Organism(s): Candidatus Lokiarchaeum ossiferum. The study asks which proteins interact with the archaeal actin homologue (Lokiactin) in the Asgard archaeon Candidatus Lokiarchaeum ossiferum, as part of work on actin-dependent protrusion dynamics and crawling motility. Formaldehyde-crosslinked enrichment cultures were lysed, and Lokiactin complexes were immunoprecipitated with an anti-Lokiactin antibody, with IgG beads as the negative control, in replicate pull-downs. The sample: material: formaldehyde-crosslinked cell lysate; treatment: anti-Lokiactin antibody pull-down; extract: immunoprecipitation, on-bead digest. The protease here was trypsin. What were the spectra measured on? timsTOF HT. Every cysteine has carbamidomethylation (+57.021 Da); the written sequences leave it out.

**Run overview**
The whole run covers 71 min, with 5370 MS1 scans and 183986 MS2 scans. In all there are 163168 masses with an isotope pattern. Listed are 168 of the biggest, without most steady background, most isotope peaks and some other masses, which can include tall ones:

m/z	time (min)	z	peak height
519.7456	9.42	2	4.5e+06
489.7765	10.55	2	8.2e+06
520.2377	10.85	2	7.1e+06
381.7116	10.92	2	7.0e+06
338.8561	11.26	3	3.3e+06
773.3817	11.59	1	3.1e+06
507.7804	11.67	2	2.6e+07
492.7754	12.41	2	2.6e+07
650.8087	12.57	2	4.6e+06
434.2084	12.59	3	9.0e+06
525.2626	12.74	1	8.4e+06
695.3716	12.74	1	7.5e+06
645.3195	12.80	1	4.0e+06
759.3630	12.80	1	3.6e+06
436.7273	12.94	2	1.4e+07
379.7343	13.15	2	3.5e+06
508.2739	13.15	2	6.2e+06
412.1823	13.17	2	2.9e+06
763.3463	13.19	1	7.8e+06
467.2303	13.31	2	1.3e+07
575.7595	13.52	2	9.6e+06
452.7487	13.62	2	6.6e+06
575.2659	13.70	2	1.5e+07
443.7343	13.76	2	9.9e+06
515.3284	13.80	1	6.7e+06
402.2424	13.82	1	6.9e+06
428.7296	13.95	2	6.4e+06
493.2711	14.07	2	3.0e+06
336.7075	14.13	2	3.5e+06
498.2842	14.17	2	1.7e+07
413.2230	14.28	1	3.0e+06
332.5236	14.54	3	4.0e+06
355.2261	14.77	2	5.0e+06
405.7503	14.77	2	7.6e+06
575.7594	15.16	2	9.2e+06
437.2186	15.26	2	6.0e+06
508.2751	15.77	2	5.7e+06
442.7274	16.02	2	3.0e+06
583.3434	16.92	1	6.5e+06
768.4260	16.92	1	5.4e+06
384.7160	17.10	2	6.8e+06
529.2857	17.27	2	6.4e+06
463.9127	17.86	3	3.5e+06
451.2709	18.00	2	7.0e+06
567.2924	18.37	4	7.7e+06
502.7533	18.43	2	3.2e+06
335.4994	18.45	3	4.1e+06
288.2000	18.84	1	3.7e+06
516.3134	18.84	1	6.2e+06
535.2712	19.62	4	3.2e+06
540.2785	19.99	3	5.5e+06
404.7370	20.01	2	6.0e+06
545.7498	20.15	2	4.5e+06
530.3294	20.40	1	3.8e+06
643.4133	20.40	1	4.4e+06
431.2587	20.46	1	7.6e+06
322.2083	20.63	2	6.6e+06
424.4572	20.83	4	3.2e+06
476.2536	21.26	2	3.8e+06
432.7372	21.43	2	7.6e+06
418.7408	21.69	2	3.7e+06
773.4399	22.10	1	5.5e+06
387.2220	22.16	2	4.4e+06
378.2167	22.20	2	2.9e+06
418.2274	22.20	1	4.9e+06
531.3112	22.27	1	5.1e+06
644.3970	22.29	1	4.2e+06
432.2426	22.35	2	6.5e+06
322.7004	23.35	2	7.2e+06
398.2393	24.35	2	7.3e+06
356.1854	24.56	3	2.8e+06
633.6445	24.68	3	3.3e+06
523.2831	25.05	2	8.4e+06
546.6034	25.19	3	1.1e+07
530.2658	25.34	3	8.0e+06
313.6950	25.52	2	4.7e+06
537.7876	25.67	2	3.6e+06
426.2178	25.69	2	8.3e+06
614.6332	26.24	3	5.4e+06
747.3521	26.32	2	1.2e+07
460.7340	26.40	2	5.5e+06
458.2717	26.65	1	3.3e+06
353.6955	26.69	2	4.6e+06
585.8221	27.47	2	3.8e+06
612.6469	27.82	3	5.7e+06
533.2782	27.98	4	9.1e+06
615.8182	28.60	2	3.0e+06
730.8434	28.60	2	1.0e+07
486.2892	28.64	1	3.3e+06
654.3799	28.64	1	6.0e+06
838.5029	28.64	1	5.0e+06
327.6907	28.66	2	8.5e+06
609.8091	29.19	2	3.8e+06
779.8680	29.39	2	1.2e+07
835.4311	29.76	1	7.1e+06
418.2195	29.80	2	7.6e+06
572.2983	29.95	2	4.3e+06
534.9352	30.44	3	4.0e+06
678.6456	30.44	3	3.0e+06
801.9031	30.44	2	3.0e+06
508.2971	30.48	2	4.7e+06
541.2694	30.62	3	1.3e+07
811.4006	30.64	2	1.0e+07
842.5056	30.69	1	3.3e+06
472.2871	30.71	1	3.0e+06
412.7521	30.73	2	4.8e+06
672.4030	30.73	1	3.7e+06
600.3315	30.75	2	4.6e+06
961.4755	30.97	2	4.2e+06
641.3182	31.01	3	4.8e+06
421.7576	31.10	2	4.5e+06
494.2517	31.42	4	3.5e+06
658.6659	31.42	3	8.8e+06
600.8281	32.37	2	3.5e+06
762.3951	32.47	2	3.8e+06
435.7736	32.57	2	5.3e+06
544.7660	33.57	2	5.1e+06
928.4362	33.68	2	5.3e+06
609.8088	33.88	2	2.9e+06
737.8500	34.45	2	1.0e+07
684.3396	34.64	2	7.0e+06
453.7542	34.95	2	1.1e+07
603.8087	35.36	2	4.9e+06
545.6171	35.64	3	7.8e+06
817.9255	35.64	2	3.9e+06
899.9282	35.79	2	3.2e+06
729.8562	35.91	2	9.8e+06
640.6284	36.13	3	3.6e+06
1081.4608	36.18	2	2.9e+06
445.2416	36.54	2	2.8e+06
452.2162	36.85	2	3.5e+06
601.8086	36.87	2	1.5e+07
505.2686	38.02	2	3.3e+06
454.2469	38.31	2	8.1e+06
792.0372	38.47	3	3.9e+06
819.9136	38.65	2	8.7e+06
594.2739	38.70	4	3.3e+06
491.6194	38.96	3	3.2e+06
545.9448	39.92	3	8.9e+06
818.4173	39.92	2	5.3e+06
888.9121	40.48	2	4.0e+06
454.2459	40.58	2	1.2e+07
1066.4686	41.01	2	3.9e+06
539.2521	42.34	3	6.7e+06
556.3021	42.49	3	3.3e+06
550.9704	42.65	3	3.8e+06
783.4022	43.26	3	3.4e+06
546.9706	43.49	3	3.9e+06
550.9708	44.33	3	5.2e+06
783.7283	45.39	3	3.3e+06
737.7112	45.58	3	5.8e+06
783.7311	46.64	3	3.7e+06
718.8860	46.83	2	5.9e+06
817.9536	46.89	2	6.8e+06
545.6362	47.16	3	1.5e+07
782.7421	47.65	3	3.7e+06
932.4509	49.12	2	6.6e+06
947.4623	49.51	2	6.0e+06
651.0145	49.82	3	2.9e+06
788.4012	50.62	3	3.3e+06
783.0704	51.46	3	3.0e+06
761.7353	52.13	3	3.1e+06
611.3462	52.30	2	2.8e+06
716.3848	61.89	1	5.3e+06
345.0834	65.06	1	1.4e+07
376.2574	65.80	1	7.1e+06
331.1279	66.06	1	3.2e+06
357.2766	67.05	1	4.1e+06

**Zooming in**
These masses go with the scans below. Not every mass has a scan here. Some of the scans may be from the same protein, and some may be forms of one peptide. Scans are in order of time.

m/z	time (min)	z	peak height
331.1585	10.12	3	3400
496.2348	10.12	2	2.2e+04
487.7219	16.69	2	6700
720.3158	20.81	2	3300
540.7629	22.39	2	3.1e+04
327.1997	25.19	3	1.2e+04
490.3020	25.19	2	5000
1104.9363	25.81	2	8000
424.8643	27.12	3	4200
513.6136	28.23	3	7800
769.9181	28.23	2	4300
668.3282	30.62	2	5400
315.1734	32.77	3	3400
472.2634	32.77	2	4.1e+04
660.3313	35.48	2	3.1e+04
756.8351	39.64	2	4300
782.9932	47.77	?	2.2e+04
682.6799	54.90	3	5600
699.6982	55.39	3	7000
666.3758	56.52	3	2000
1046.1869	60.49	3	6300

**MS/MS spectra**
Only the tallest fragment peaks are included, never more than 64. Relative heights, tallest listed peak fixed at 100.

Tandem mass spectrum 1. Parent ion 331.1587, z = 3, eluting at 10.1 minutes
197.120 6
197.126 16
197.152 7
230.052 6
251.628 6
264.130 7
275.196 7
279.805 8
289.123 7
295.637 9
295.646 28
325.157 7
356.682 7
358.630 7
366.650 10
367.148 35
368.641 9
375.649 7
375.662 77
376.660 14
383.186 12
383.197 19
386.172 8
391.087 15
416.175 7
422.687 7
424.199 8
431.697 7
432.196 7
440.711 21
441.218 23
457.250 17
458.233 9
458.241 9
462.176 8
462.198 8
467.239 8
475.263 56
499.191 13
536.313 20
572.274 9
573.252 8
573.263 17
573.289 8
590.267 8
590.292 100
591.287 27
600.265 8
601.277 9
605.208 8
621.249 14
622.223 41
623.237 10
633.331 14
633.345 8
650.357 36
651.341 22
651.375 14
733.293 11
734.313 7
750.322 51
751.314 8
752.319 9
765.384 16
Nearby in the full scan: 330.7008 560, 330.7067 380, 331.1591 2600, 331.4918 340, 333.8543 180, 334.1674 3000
Match: QICDDRGK, strong
From: dTDP-4-dehydrorhamnose 3,5-epimerase (NEF87_004329, A0ABY6I012)
Annotation:
y4 475.263
y5 590.292
y5²⁺ 295.646
y6 750.322
y6²⁺ 375.662
y4-H2O 457.250
y4-NH3 458.233
y5-H2O 572.274
y5-NH3 573.263
y6-NH3 733.293
y6-NH3²⁺ 367.148
b4-H2O 499.191
prec-H2O³⁺ 325.157

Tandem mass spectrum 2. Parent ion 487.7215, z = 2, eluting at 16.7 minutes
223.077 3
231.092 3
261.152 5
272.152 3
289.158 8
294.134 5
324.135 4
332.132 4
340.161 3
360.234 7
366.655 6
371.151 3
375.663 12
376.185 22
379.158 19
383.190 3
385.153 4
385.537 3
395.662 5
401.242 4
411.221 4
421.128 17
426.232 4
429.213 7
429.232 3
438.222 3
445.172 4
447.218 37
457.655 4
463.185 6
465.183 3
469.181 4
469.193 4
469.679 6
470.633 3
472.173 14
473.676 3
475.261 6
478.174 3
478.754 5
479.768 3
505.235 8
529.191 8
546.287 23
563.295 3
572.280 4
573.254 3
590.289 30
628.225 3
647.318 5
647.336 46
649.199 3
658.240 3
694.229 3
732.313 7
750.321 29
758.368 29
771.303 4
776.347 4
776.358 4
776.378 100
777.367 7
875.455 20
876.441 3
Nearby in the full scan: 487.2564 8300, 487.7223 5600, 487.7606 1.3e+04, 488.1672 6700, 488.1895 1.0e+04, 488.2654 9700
Compared with scan 1, the neutral mass is about 17.03 Da lighter. Shared peaks include that scan's y4, y5, y6 and y6²⁺.
Match: [Gln->pyro-Glu]-QICDDRGK, very strong
From: dTDP-4-dehydrorhamnose 3,5-epimerase (NEF87_004329, A0ABY6I012)
Annotation:
y3 360.234
y4 475.261
y5 590.289
y6 750.321
y6²⁺ 375.663
b3 385.153
b6 771.303
y5-H2O 572.280
y6-H2O 732.313
y6-H2O²⁺ 366.655

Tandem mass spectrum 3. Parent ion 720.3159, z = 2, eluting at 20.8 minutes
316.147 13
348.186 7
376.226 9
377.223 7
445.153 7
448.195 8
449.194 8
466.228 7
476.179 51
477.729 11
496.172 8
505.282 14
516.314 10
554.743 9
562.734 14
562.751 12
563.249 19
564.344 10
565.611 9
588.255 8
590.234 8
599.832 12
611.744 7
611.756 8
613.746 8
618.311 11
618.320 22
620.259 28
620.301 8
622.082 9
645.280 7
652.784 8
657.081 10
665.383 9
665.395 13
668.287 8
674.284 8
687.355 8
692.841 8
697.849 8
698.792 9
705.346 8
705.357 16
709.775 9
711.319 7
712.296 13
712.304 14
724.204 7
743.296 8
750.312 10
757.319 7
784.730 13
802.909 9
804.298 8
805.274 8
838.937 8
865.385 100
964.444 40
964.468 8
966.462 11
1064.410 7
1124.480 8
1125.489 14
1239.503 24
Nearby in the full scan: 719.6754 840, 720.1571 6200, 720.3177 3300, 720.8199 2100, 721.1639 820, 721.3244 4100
Match: SLDCVCSNQGATK, very strong
From: DNA replication and repair protein RecF (NEF87_004889, A0ABY6I1B4)
Annotation:
y4 376.226
y6 618.320
y7 705.357
y8 865.385
y9 964.444
y10 1124.480
y10²⁺ 562.751
y11 1239.503
y11²⁺ 620.259
b3 316.147
b4 476.179
b9 1064.410
y7-H2O 687.355
y11-NH3²⁺ 611.744
y12-NH3²⁺ 668.287
b7-H2O 804.298
prec-H2O²⁺ 711.319

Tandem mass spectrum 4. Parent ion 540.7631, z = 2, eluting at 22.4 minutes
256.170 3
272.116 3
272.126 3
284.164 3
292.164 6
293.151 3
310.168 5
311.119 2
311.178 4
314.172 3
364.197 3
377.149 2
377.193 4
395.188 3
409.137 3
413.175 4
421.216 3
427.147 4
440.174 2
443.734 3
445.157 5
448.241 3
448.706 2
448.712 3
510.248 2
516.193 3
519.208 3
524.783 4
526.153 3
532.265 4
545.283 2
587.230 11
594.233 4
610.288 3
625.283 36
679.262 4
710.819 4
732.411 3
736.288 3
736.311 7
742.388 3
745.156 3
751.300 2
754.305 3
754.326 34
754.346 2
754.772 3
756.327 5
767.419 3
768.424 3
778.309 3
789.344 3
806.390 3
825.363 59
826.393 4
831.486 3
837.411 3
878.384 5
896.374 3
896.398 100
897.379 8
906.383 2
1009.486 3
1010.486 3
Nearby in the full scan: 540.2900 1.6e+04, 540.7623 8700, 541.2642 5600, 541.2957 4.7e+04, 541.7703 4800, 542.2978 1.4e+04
Match: ALAAEGEEYK, very strong
From: H(2):CoB-CoM heterodisulfide,ferredoxin reductase subunit B (NEF87_001640, A0ABY6HPB2)
Annotation:
y5 625.283
y6 754.326
y7 825.363
y8 896.398
y8²⁺ 448.706
y9 1009.486
y2-H2O 292.164
y2-NH3 293.151
y6-H2O 736.311
y8-H2O 878.384
int. AAE 272.126
int. EGEE 445.157
y9 iso1 1010.486

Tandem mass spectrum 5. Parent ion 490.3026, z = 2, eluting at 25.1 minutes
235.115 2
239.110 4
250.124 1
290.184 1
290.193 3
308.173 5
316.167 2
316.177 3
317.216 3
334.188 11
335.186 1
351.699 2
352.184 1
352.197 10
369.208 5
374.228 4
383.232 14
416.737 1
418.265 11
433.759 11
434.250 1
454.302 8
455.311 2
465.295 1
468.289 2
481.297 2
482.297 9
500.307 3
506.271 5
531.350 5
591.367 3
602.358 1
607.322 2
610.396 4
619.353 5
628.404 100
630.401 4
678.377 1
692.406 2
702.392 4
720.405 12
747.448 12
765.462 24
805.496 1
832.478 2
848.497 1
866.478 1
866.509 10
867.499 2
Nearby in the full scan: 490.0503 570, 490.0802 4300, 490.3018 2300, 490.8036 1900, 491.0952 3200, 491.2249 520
Match: ITHPLTGLK, very strong
From: H(2):CoB-CoM heterodisulfide,ferredoxin reductase subunit B (NEF87_001640, A0ABY6HPB2)
Annotation:
y3 317.216
y4 418.265
y5 531.350
y6 628.404
y7 765.462
y7²⁺ 383.232
y8 866.509
y8²⁺ 433.759
b3 352.197
b7 720.405
y6-H2O 610.396
y7-H2O 747.448
y7-H2O²⁺ 374.228
y8-H2O 848.497
b3-H2O 334.188
b7-H2O 702.392
b7-H2O²⁺ 351.699
a7 692.406
prec-H2O²⁺ 481.297
int. PLTGL 482.297

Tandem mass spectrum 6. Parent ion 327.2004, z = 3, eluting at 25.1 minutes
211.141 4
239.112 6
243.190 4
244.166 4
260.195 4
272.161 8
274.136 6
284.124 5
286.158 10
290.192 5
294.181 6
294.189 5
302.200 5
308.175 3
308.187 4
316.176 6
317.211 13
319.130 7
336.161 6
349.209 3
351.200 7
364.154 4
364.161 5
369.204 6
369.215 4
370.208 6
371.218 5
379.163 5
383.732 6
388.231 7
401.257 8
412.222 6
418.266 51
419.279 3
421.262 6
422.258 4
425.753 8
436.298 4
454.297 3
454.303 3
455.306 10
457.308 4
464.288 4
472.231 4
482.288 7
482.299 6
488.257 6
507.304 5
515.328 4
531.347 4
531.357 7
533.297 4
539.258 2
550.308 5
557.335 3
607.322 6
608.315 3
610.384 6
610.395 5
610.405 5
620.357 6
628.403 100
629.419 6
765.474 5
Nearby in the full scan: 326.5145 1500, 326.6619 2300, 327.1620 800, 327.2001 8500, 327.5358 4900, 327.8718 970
The same neutral mass as scan 5, at another charge and at about the same time. Shared peaks include that scan's y4, y5, y6 and y7.
Match: ITHPLTGLK, strong
From: H(2):CoB-CoM heterodisulfide,ferredoxin reductase subunit B (NEF87_001640, A0ABY6HPB2)
Annotation:
y2 260.195
y4 418.266
y5 531.347
y6 628.403
y7 765.474
y6-H2O 610.395
int. LTG 272.161
int. PLTG 369.215
int. PLTGL 482.299

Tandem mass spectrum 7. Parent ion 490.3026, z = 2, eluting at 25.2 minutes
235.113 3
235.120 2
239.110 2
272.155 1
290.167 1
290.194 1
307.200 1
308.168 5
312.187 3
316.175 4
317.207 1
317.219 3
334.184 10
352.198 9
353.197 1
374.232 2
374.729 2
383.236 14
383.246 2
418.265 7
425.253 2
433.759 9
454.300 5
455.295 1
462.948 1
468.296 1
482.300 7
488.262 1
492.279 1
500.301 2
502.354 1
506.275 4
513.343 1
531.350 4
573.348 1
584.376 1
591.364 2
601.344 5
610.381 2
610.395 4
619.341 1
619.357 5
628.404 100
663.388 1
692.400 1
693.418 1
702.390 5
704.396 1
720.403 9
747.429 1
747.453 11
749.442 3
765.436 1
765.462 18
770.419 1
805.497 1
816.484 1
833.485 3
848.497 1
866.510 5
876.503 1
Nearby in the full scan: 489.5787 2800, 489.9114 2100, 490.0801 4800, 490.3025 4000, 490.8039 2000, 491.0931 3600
The same precursor as scan 5 and at about the same time. Shared peaks include scan 5's y3, y4, y5, y6, y7, y7²⁺, y8 and y8²⁺.
Match: ITHPLTGLK, very strong
From: H(2):CoB-CoM heterodisulfide,ferredoxin reductase subunit B (NEF87_001640, A0ABY6HPB2)
Annotation:
y3 317.219
y4 418.265
y5 531.350
y6 628.404
y7 765.462
y7²⁺ 383.236
y8 866.510
y8²⁺ 433.759
b3 352.198
b6 663.388
b7 720.403
b8 833.485
y5-H2O 513.343
y6-H2O 610.395
y7-H2O 747.453
y7-H2O²⁺ 374.232
y8-H2O 848.497
b3-H2O 334.184
b7-H2O 702.390
a8 805.497
int. HP 235.120
int. PLTGL 482.300

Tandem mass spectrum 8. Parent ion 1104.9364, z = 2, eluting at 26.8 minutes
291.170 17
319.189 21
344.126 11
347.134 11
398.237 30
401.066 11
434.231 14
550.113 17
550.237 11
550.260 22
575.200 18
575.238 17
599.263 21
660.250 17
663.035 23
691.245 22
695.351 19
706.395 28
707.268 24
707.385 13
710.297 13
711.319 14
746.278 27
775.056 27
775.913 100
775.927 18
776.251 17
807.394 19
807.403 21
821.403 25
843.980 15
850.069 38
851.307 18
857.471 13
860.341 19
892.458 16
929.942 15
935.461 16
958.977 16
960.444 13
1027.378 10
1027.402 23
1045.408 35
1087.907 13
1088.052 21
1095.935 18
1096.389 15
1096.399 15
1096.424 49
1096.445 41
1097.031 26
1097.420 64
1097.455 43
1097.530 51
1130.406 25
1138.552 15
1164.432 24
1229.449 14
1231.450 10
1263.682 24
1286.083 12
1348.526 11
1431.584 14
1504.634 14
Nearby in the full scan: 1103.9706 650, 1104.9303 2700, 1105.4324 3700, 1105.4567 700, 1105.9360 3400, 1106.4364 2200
Match: no confident match

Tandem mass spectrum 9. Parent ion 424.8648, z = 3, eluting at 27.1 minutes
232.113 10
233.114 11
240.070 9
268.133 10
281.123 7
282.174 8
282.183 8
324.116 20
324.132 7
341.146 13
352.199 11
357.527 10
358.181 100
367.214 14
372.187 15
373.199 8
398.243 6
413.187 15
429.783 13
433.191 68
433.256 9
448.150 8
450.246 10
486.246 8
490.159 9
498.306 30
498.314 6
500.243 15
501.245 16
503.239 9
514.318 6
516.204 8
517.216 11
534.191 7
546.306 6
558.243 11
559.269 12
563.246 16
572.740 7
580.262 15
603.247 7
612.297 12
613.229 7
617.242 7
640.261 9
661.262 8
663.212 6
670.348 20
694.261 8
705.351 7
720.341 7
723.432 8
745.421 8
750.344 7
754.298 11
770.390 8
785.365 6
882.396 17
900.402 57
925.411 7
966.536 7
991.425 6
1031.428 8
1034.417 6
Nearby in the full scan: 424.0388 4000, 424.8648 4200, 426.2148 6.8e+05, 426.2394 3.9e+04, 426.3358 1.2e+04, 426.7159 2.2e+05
Match: LCVDDGDLTHK, very strong
From: Zinc finger ZPR1-type domain-containing protein (NEF87_002418, A0ABY6HRJ7)
Annotation:
y4 498.306
y6 670.348
y7 785.365
y8 900.402
y9²⁺ 500.243
y10²⁺ 580.262
b5 603.247
y3-H2O 367.214
y8-H2O 882.396
int. LTH 352.199
int. CVDD 490.159

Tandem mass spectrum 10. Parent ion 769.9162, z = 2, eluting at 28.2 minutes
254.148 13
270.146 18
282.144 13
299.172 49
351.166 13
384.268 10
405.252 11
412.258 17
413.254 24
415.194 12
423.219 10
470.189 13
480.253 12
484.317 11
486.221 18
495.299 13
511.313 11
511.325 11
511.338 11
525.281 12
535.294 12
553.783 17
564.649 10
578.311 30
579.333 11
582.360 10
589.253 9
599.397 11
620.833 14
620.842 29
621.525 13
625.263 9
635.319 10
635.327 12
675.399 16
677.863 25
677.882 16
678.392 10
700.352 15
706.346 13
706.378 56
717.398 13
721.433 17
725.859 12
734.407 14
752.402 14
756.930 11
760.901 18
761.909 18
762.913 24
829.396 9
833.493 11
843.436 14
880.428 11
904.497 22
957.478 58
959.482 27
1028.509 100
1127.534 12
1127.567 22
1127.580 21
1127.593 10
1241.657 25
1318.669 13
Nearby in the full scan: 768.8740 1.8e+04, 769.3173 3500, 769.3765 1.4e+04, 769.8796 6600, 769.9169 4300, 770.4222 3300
Match: ANLIVANHAGSSISGK, very strong
From: Coenzyme A biosynthesis bifunctional protein CoaBC (coaBC, A0ABY6HPT9)
Annotation:
y6 578.311
y7 635.327
y8 706.378
y9 843.436
y10 957.478
y11 1028.509
y12 1127.580
y13²⁺ 620.833
y15²⁺ 734.407
b3 299.172
b4 412.258
b5 511.325
b6 582.360
b9 904.497
b3-NH3 282.144
b7-H2O 678.392
b14-NH3 1318.669
prec-H2O²⁺ 760.901

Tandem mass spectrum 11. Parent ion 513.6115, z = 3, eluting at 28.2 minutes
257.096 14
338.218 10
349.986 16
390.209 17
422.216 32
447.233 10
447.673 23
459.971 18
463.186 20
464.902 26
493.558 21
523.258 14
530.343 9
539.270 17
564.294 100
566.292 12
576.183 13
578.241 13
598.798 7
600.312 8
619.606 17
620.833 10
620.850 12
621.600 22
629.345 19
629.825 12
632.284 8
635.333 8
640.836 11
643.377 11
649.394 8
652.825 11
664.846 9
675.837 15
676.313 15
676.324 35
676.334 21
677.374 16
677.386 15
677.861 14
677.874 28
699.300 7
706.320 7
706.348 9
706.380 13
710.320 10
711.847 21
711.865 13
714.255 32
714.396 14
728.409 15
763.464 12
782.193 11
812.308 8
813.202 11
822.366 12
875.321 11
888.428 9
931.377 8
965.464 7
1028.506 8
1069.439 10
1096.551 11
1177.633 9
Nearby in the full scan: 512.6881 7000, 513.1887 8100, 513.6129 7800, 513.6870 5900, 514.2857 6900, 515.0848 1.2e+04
The same neutral mass as scan 10, in a different charge state and at about the same time. Shared peaks include scan 10's y7, y11 and y13²⁺.
Match: ANLIVANHAGSSISGK, strong
From: Coenzyme A biosynthesis bifunctional protein CoaBC (coaBC, A0ABY6HPT9)
Annotation:
y7 635.333
y9²⁺ 422.216
y11 1028.506
y12²⁺ 564.294
y13²⁺ 620.833
y14²⁺ 677.374

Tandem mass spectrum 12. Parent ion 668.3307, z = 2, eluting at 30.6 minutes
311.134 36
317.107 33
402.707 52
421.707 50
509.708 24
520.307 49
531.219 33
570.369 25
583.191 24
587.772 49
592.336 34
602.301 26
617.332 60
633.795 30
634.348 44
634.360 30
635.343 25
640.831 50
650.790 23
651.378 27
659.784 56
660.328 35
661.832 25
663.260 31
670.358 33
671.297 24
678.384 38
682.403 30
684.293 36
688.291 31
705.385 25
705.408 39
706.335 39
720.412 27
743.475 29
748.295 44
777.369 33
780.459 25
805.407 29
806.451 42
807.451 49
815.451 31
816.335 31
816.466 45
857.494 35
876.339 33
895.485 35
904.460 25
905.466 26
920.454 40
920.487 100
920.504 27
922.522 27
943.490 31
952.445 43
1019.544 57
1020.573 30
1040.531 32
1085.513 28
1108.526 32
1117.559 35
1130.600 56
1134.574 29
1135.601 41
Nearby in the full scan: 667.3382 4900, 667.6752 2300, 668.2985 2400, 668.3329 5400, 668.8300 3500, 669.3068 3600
Match: NSDVNTANIM[Oxidation]LK, very strong
From: H(2):CoB-CoM heterodisulfide,ferredoxin reductase subunit B (NEF87_001640, A0ABY6HPB2)
Annotation:
y4 520.307
y5 634.360
y6 705.385
y7 806.451
y8 920.487
y9 1019.544
y10 1134.574
b3 317.107
b8 816.335
y5-NH3 617.332
y10-NH3 1117.559
y11-H2O²⁺ 602.301
b7-H2O 684.293

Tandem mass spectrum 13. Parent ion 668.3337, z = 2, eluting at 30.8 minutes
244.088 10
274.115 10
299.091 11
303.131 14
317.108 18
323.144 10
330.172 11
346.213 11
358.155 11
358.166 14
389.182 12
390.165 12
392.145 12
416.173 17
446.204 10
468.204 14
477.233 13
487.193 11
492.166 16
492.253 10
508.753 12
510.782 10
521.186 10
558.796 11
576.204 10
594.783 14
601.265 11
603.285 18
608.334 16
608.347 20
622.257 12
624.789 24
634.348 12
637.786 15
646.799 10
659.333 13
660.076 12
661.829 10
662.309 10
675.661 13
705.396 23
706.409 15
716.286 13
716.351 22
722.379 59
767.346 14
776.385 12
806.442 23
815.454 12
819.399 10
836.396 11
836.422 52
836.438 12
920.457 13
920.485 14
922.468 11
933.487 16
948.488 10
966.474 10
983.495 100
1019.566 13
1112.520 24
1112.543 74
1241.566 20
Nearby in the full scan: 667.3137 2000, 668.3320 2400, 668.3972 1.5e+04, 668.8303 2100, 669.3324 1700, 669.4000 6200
Same precursor as scan 12 and at about the same time. Recurring here: scan 12's b3, y5, y6, y7, y8 and y9.
Match: NSDVNTANIM[Oxidation]LK, strong
From: H(2):CoB-CoM heterodisulfide,ferredoxin reductase subunit B (NEF87_001640, A0ABY6HPB2)
Annotation:
y5 634.348
y6 705.396
y7 806.442
y8 920.485
y9 1019.566
b3 317.108
b4 416.173
y10-H2O²⁺ 558.796
prec-H2O²⁺ 659.333

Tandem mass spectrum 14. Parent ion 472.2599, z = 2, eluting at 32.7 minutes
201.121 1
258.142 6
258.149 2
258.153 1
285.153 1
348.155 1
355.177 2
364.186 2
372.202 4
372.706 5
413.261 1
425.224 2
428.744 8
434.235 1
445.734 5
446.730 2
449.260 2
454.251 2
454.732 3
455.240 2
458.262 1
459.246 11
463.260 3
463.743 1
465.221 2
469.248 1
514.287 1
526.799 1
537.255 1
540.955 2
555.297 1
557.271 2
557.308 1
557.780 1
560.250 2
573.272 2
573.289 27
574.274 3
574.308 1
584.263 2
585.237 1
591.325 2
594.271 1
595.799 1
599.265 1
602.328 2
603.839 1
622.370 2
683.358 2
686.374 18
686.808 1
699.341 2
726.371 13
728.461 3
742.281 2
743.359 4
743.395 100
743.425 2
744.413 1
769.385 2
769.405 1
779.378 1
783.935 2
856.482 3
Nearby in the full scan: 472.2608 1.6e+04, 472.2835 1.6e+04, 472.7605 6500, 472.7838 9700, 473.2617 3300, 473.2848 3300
Match: SLGLNFHR, very strong
From: H(2):CoB-CoM heterodisulfide,ferredoxin reductase subunit B (NEF87_001640, A0ABY6HPB2)
Annotation:
y3 459.246
y4 573.289
y5 686.374
y6 743.395
y6²⁺ 372.202
y7 856.482
y7²⁺ 428.744
b2 201.121
b3 258.142
b7 769.405
y6-NH3 726.371
prec-H2O²⁺ 463.260
prec-NH3²⁺ 463.743

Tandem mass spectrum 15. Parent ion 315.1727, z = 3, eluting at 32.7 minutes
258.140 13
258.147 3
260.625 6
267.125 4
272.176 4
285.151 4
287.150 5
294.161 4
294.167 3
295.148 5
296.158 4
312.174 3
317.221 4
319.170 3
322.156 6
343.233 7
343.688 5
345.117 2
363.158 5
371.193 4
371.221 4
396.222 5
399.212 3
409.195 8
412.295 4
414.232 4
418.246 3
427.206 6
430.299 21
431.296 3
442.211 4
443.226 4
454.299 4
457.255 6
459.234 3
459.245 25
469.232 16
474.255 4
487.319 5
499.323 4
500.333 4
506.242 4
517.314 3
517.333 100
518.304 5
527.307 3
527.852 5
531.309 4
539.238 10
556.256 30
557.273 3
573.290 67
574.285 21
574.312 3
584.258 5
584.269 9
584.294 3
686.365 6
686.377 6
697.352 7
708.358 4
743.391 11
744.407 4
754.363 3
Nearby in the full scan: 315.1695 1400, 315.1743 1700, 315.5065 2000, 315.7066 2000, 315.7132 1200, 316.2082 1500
The same neutral mass as scan 14, at another charge and at about the same time. Recurring here: scan 14's b3, y3, y4, y5 and y6.
Match: SLGLNFHR, strong
From: H(2):CoB-CoM heterodisulfide,ferredoxin reductase subunit B (NEF87_001640, A0ABY6HPB2)
Annotation:
y2 312.174
y3 459.245
y4 573.290
y4²⁺ 287.150
y5 686.377
y5²⁺ 343.688
y6 743.391
b3 258.147
y2-H2O 294.167
y2-NH3 295.148
y3-NH3 442.211
y4-NH3 556.256

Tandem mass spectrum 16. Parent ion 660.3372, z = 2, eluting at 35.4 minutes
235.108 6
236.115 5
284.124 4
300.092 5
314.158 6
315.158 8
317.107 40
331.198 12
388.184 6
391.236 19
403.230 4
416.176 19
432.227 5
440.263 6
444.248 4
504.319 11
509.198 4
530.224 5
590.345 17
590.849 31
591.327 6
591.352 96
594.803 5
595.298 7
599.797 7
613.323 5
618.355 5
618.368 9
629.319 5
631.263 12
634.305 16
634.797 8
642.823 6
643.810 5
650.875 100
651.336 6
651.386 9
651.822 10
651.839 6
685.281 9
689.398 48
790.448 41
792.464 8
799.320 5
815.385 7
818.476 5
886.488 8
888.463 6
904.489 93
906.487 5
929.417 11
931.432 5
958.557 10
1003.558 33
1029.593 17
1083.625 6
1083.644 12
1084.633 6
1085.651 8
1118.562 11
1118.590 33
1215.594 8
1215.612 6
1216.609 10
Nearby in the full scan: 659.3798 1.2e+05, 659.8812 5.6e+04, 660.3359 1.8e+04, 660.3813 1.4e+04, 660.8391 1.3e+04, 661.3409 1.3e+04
Relative to scan 12, this peptide measures about 15.99 Da lighter. Shared peaks include that scan's b3. Moved by the same mass: scan 12's y4 to 504.319, y5 to 618.368, y6 to 689.398, y7 to 790.448, y8 to 904.489.
Match: NSDVNTANIMLK, very strong
From: H(2):CoB-CoM heterodisulfide,ferredoxin reductase subunit B (NEF87_001640, A0ABY6HPB2)
Annotation:
y3 391.236
y4 504.319
y5 618.368
y6 689.398
y7 790.448
y8 904.489
y9 1003.558
y10 1118.590
b3 317.107
b4 416.176
b5 530.224
b6 631.263
b9 929.417
y8-H2O 886.488
y11-NH3²⁺ 594.803
b7-NH3 685.281
b8-NH3 799.320
a4 388.184
prec-H2O²⁺ 651.336
prec-NH3²⁺ 651.822
prec-H2O²⁺ iso1 651.839

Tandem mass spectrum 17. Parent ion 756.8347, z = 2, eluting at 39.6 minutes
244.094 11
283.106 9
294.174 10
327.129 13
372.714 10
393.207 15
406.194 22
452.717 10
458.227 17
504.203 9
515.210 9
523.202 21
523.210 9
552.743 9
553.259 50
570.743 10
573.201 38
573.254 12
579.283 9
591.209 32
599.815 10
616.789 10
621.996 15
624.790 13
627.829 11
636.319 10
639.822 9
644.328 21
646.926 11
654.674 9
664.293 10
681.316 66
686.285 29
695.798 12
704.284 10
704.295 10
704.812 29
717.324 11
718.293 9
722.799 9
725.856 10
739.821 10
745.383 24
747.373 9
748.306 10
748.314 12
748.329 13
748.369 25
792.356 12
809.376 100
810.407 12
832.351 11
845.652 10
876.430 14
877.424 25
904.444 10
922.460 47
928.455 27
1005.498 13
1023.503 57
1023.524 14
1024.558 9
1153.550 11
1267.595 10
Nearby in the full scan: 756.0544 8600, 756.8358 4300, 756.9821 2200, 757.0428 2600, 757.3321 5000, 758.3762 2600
Match: DMNETLQQFDGSK, very strong
From: ATP-dependent endonuclease (NEF87_000455, A0ABY6HKX1)
Annotation:
y4 406.194
y5 553.259
y6 681.316
y7 809.376
y8 922.460
y9 1023.503
b5 591.209
b6 704.295
b7 832.351
y6-NH3 664.293
y7-NH3 792.356
y8-H2O 904.444
y9-H2O 1005.498
y11-H2O²⁺ 624.790
b5-H2O 573.201
b6-H2O 686.285
prec-NH3²⁺ 748.329
int. NE 244.094
int. NETL 458.227

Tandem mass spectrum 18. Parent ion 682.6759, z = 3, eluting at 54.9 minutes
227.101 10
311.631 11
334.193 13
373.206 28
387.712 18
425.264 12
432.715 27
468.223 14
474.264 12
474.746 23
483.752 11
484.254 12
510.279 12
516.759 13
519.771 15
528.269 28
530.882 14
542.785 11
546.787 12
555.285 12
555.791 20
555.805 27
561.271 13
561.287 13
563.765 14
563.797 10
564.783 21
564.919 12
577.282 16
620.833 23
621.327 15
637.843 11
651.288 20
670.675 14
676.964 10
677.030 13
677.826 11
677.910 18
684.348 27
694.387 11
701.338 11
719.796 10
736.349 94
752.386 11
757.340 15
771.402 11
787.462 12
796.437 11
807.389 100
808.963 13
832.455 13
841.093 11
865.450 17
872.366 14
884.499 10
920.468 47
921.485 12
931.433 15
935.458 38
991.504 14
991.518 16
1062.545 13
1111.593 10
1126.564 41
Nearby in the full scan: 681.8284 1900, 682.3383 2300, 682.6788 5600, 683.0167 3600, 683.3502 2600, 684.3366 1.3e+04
Match: KYDYLISTAALADFTPEK, strong
From: Coenzyme A biosynthesis bifunctional protein CoaBC (coaBC, A0ABY6HPT9)
Annotation:
y3 373.206
y4 474.264
y5 621.327
y6 736.349
y7 807.389
y8 920.468
y9 991.504
y10 1062.545
b6 796.437
b9²⁺ 528.269
b10 1126.564
b10²⁺ 563.797
b7-H2O 865.450
b8-H2O²⁺ 483.752
b9-NH3²⁺ 519.771
b10-NH3²⁺ 555.285
b8-H2O²⁺ iso1 484.254

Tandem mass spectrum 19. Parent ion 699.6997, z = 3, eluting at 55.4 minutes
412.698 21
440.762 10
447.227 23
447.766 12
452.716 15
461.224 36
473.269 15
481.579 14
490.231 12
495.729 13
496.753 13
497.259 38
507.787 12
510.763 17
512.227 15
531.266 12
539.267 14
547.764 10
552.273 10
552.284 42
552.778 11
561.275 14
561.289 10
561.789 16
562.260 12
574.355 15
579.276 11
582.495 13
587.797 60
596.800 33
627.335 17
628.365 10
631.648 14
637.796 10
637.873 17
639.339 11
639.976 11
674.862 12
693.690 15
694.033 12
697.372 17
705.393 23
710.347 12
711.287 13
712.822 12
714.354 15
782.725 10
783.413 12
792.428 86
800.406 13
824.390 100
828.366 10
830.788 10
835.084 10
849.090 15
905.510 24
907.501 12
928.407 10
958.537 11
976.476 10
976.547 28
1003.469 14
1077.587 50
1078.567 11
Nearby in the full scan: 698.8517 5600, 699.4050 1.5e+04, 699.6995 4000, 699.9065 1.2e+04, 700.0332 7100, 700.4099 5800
Match: ISHGISDNPVTAISMVALGSK, strong
From: Coenzyme A biosynthesis bifunctional protein CoaBC (coaBC, A0ABY6HPT9)
Annotation:
y6 574.355
y7 705.393
y8 792.428
y9 905.510
y10 976.547
y11 1077.587
b7 710.347
b8 824.390
b8²⁺ 412.698
b9²⁺ 461.224
b10²⁺ 510.763
b11²⁺ 561.289
b12²⁺ 596.800
y10-H2O 958.537
y13-H2O²⁺ 628.365
b9-NH3²⁺ 452.716
b11-H2O²⁺ 552.273
b12-H2O²⁺ 587.797
prec-NH3³⁺ 694.033
b11-H2O²⁺ iso1 552.778

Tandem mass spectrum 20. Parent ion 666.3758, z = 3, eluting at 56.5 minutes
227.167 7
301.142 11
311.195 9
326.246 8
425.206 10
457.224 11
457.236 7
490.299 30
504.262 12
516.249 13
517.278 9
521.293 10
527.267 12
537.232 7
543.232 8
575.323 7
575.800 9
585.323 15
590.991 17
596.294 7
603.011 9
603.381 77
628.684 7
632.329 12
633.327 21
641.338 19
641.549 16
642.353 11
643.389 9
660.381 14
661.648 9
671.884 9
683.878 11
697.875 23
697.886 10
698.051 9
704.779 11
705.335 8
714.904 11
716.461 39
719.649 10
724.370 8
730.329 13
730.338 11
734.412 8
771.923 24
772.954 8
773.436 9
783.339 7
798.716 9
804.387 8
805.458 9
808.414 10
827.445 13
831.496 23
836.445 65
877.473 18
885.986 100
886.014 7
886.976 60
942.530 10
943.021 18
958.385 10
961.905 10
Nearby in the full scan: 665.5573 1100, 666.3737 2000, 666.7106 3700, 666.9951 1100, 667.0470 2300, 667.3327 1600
Match: IIVENSGKDPLDIITTLR, very strong
From: Thermosome subunit alpha (NEF87_002697, A0ABY6HSC2)
Annotation:
y4 490.299
y5 603.381
y6 716.461
y7 831.496
y13²⁺ 714.904
y14²⁺ 771.923
y15²⁺ 836.445
y16²⁺ 885.986
y16³⁺ 590.991
y17²⁺ 942.530
y17³⁺ 628.684
b3 326.246
b12²⁺ 641.338
b13²⁺ 697.875
y15-H2O²⁺ 827.445
y16-NH3²⁺ 877.473
b11-NH3²⁺ 575.323
b12-H2O²⁺ 632.329
prec-H2O³⁺ 660.381

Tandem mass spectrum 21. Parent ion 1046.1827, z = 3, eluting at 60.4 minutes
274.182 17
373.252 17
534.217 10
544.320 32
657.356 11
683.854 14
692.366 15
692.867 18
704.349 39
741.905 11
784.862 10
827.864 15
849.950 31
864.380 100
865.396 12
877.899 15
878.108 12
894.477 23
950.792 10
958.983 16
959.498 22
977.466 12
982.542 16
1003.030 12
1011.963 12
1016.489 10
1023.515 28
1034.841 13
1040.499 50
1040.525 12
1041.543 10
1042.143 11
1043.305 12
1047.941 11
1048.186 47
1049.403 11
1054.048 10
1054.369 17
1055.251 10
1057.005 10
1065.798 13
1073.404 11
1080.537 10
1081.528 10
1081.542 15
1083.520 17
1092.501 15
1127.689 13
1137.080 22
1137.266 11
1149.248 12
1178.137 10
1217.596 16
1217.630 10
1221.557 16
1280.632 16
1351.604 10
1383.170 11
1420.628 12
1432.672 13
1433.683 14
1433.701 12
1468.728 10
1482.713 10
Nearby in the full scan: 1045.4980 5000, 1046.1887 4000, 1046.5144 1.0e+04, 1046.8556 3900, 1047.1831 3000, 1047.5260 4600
Match: YLHQLVEVTGATAVSFAEENLCCGNVVR, strong
From: H(2):CoB-CoM heterodisulfide,ferredoxin reductase subunit B (NEF87_001640, A0ABY6HPB2)
Annotation:
y3 373.252
y5 544.320
y6 704.349
y7 864.380
y8 977.466
y12 1420.628
y14²⁺ 827.864
b8 982.542
b13²⁺ 692.366
b14²⁺ 741.905
b17²⁺ 894.477
b18²⁺ 958.983
b19²⁺ 1023.515
b20²⁺ 1080.537
b21²⁺ 1137.080
b13-NH3²⁺ 683.854
b16-H2O²⁺ 849.950
prec-NH3³⁺ 1040.499
b13²⁺ iso1 692.867

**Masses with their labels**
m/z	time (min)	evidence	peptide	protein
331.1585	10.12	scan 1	QICDDRGK	dTDP-4-dehydrorhamnose 3,5-epimerase (A0ABY6I012)
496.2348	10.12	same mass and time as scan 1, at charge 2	QICDDRGK	dTDP-4-dehydrorhamnose 3,5-epimerase (A0ABY6I012)
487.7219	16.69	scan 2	[Gln->pyro-Glu]-QICDDRGK	dTDP-4-dehydrorhamnose 3,5-epimerase (A0ABY6I012)
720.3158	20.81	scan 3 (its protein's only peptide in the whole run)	SLDCVCSNQGATK	DNA replication and repair protein RecF (A0ABY6I1B4) (rests on one peptide)
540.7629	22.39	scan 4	ALAAEGEEYK	H(2):CoB-CoM heterodisulfide,ferredoxin reductase subunit B (A0ABY6HPB2)
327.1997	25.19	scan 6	ITHPLTGLK	H(2):CoB-CoM heterodisulfide,ferredoxin reductase subunit B (A0ABY6HPB2)
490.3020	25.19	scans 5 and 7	ITHPLTGLK	H(2):CoB-CoM heterodisulfide,ferredoxin reductase subunit B (A0ABY6HPB2)
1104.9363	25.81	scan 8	unassigned	-
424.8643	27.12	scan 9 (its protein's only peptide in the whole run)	LCVDDGDLTHK	Zinc finger ZPR1-type domain-containing protein (A0ABY6HRJ7) (rests on one peptide)
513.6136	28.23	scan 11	ANLIVANHAGSSISGK	coaBC
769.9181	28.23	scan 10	ANLIVANHAGSSISGK	coaBC
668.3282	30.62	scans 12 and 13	NSDVNTANIM[Oxidation]LK	H(2):CoB-CoM heterodisulfide,ferredoxin reductase subunit B (A0ABY6HPB2)
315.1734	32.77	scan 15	SLGLNFHR	H(2):CoB-CoM heterodisulfide,ferredoxin reductase subunit B (A0ABY6HPB2)
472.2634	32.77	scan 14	SLGLNFHR	H(2):CoB-CoM heterodisulfide,ferredoxin reductase subunit B (A0ABY6HPB2)
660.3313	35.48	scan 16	NSDVNTANIMLK	H(2):CoB-CoM heterodisulfide,ferredoxin reductase subunit B (A0ABY6HPB2)
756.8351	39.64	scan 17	DMNETLQQFDGSK	ATP-dependent endonuclease (A0ABY6HKX1)
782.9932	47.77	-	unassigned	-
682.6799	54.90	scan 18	KYDYLISTAALADFTPEK	coaBC
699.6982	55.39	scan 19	ISHGISDNPVTAISMVALGSK	coaBC
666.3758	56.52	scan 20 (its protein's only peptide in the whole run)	IIVENSGKDPLDIITTLR	Thermosome subunit alpha (A0ABY6HSC2) (rests on one peptide)
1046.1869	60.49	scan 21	YLHQLVEVTGATAVSFAEENLCCGNVVR	H(2):CoB-CoM heterodisulfide,ferredoxin reductase subunit B (A0ABY6HPB2)

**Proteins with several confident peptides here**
- Scans 4, 5, 6, 7, 12, 13, 14, 15, 16 and 21: 5 peptides of H(2):CoB-CoM heterodisulfide,ferredoxin reductase subunit B (NEF87_001640, A0ABY6HPB2). These scans cover residues 139-147, 174-213, 247-256 and 276-283 of its 295 residues.
- Scans 10, 11, 18 and 19: 3 peptides of Coenzyme A biosynthesis bifunctional protein CoaBC (coaBC, A0ABY6HPT9). These scans cover residues 119-139, 287-304 and 367-382 of its 423 residues.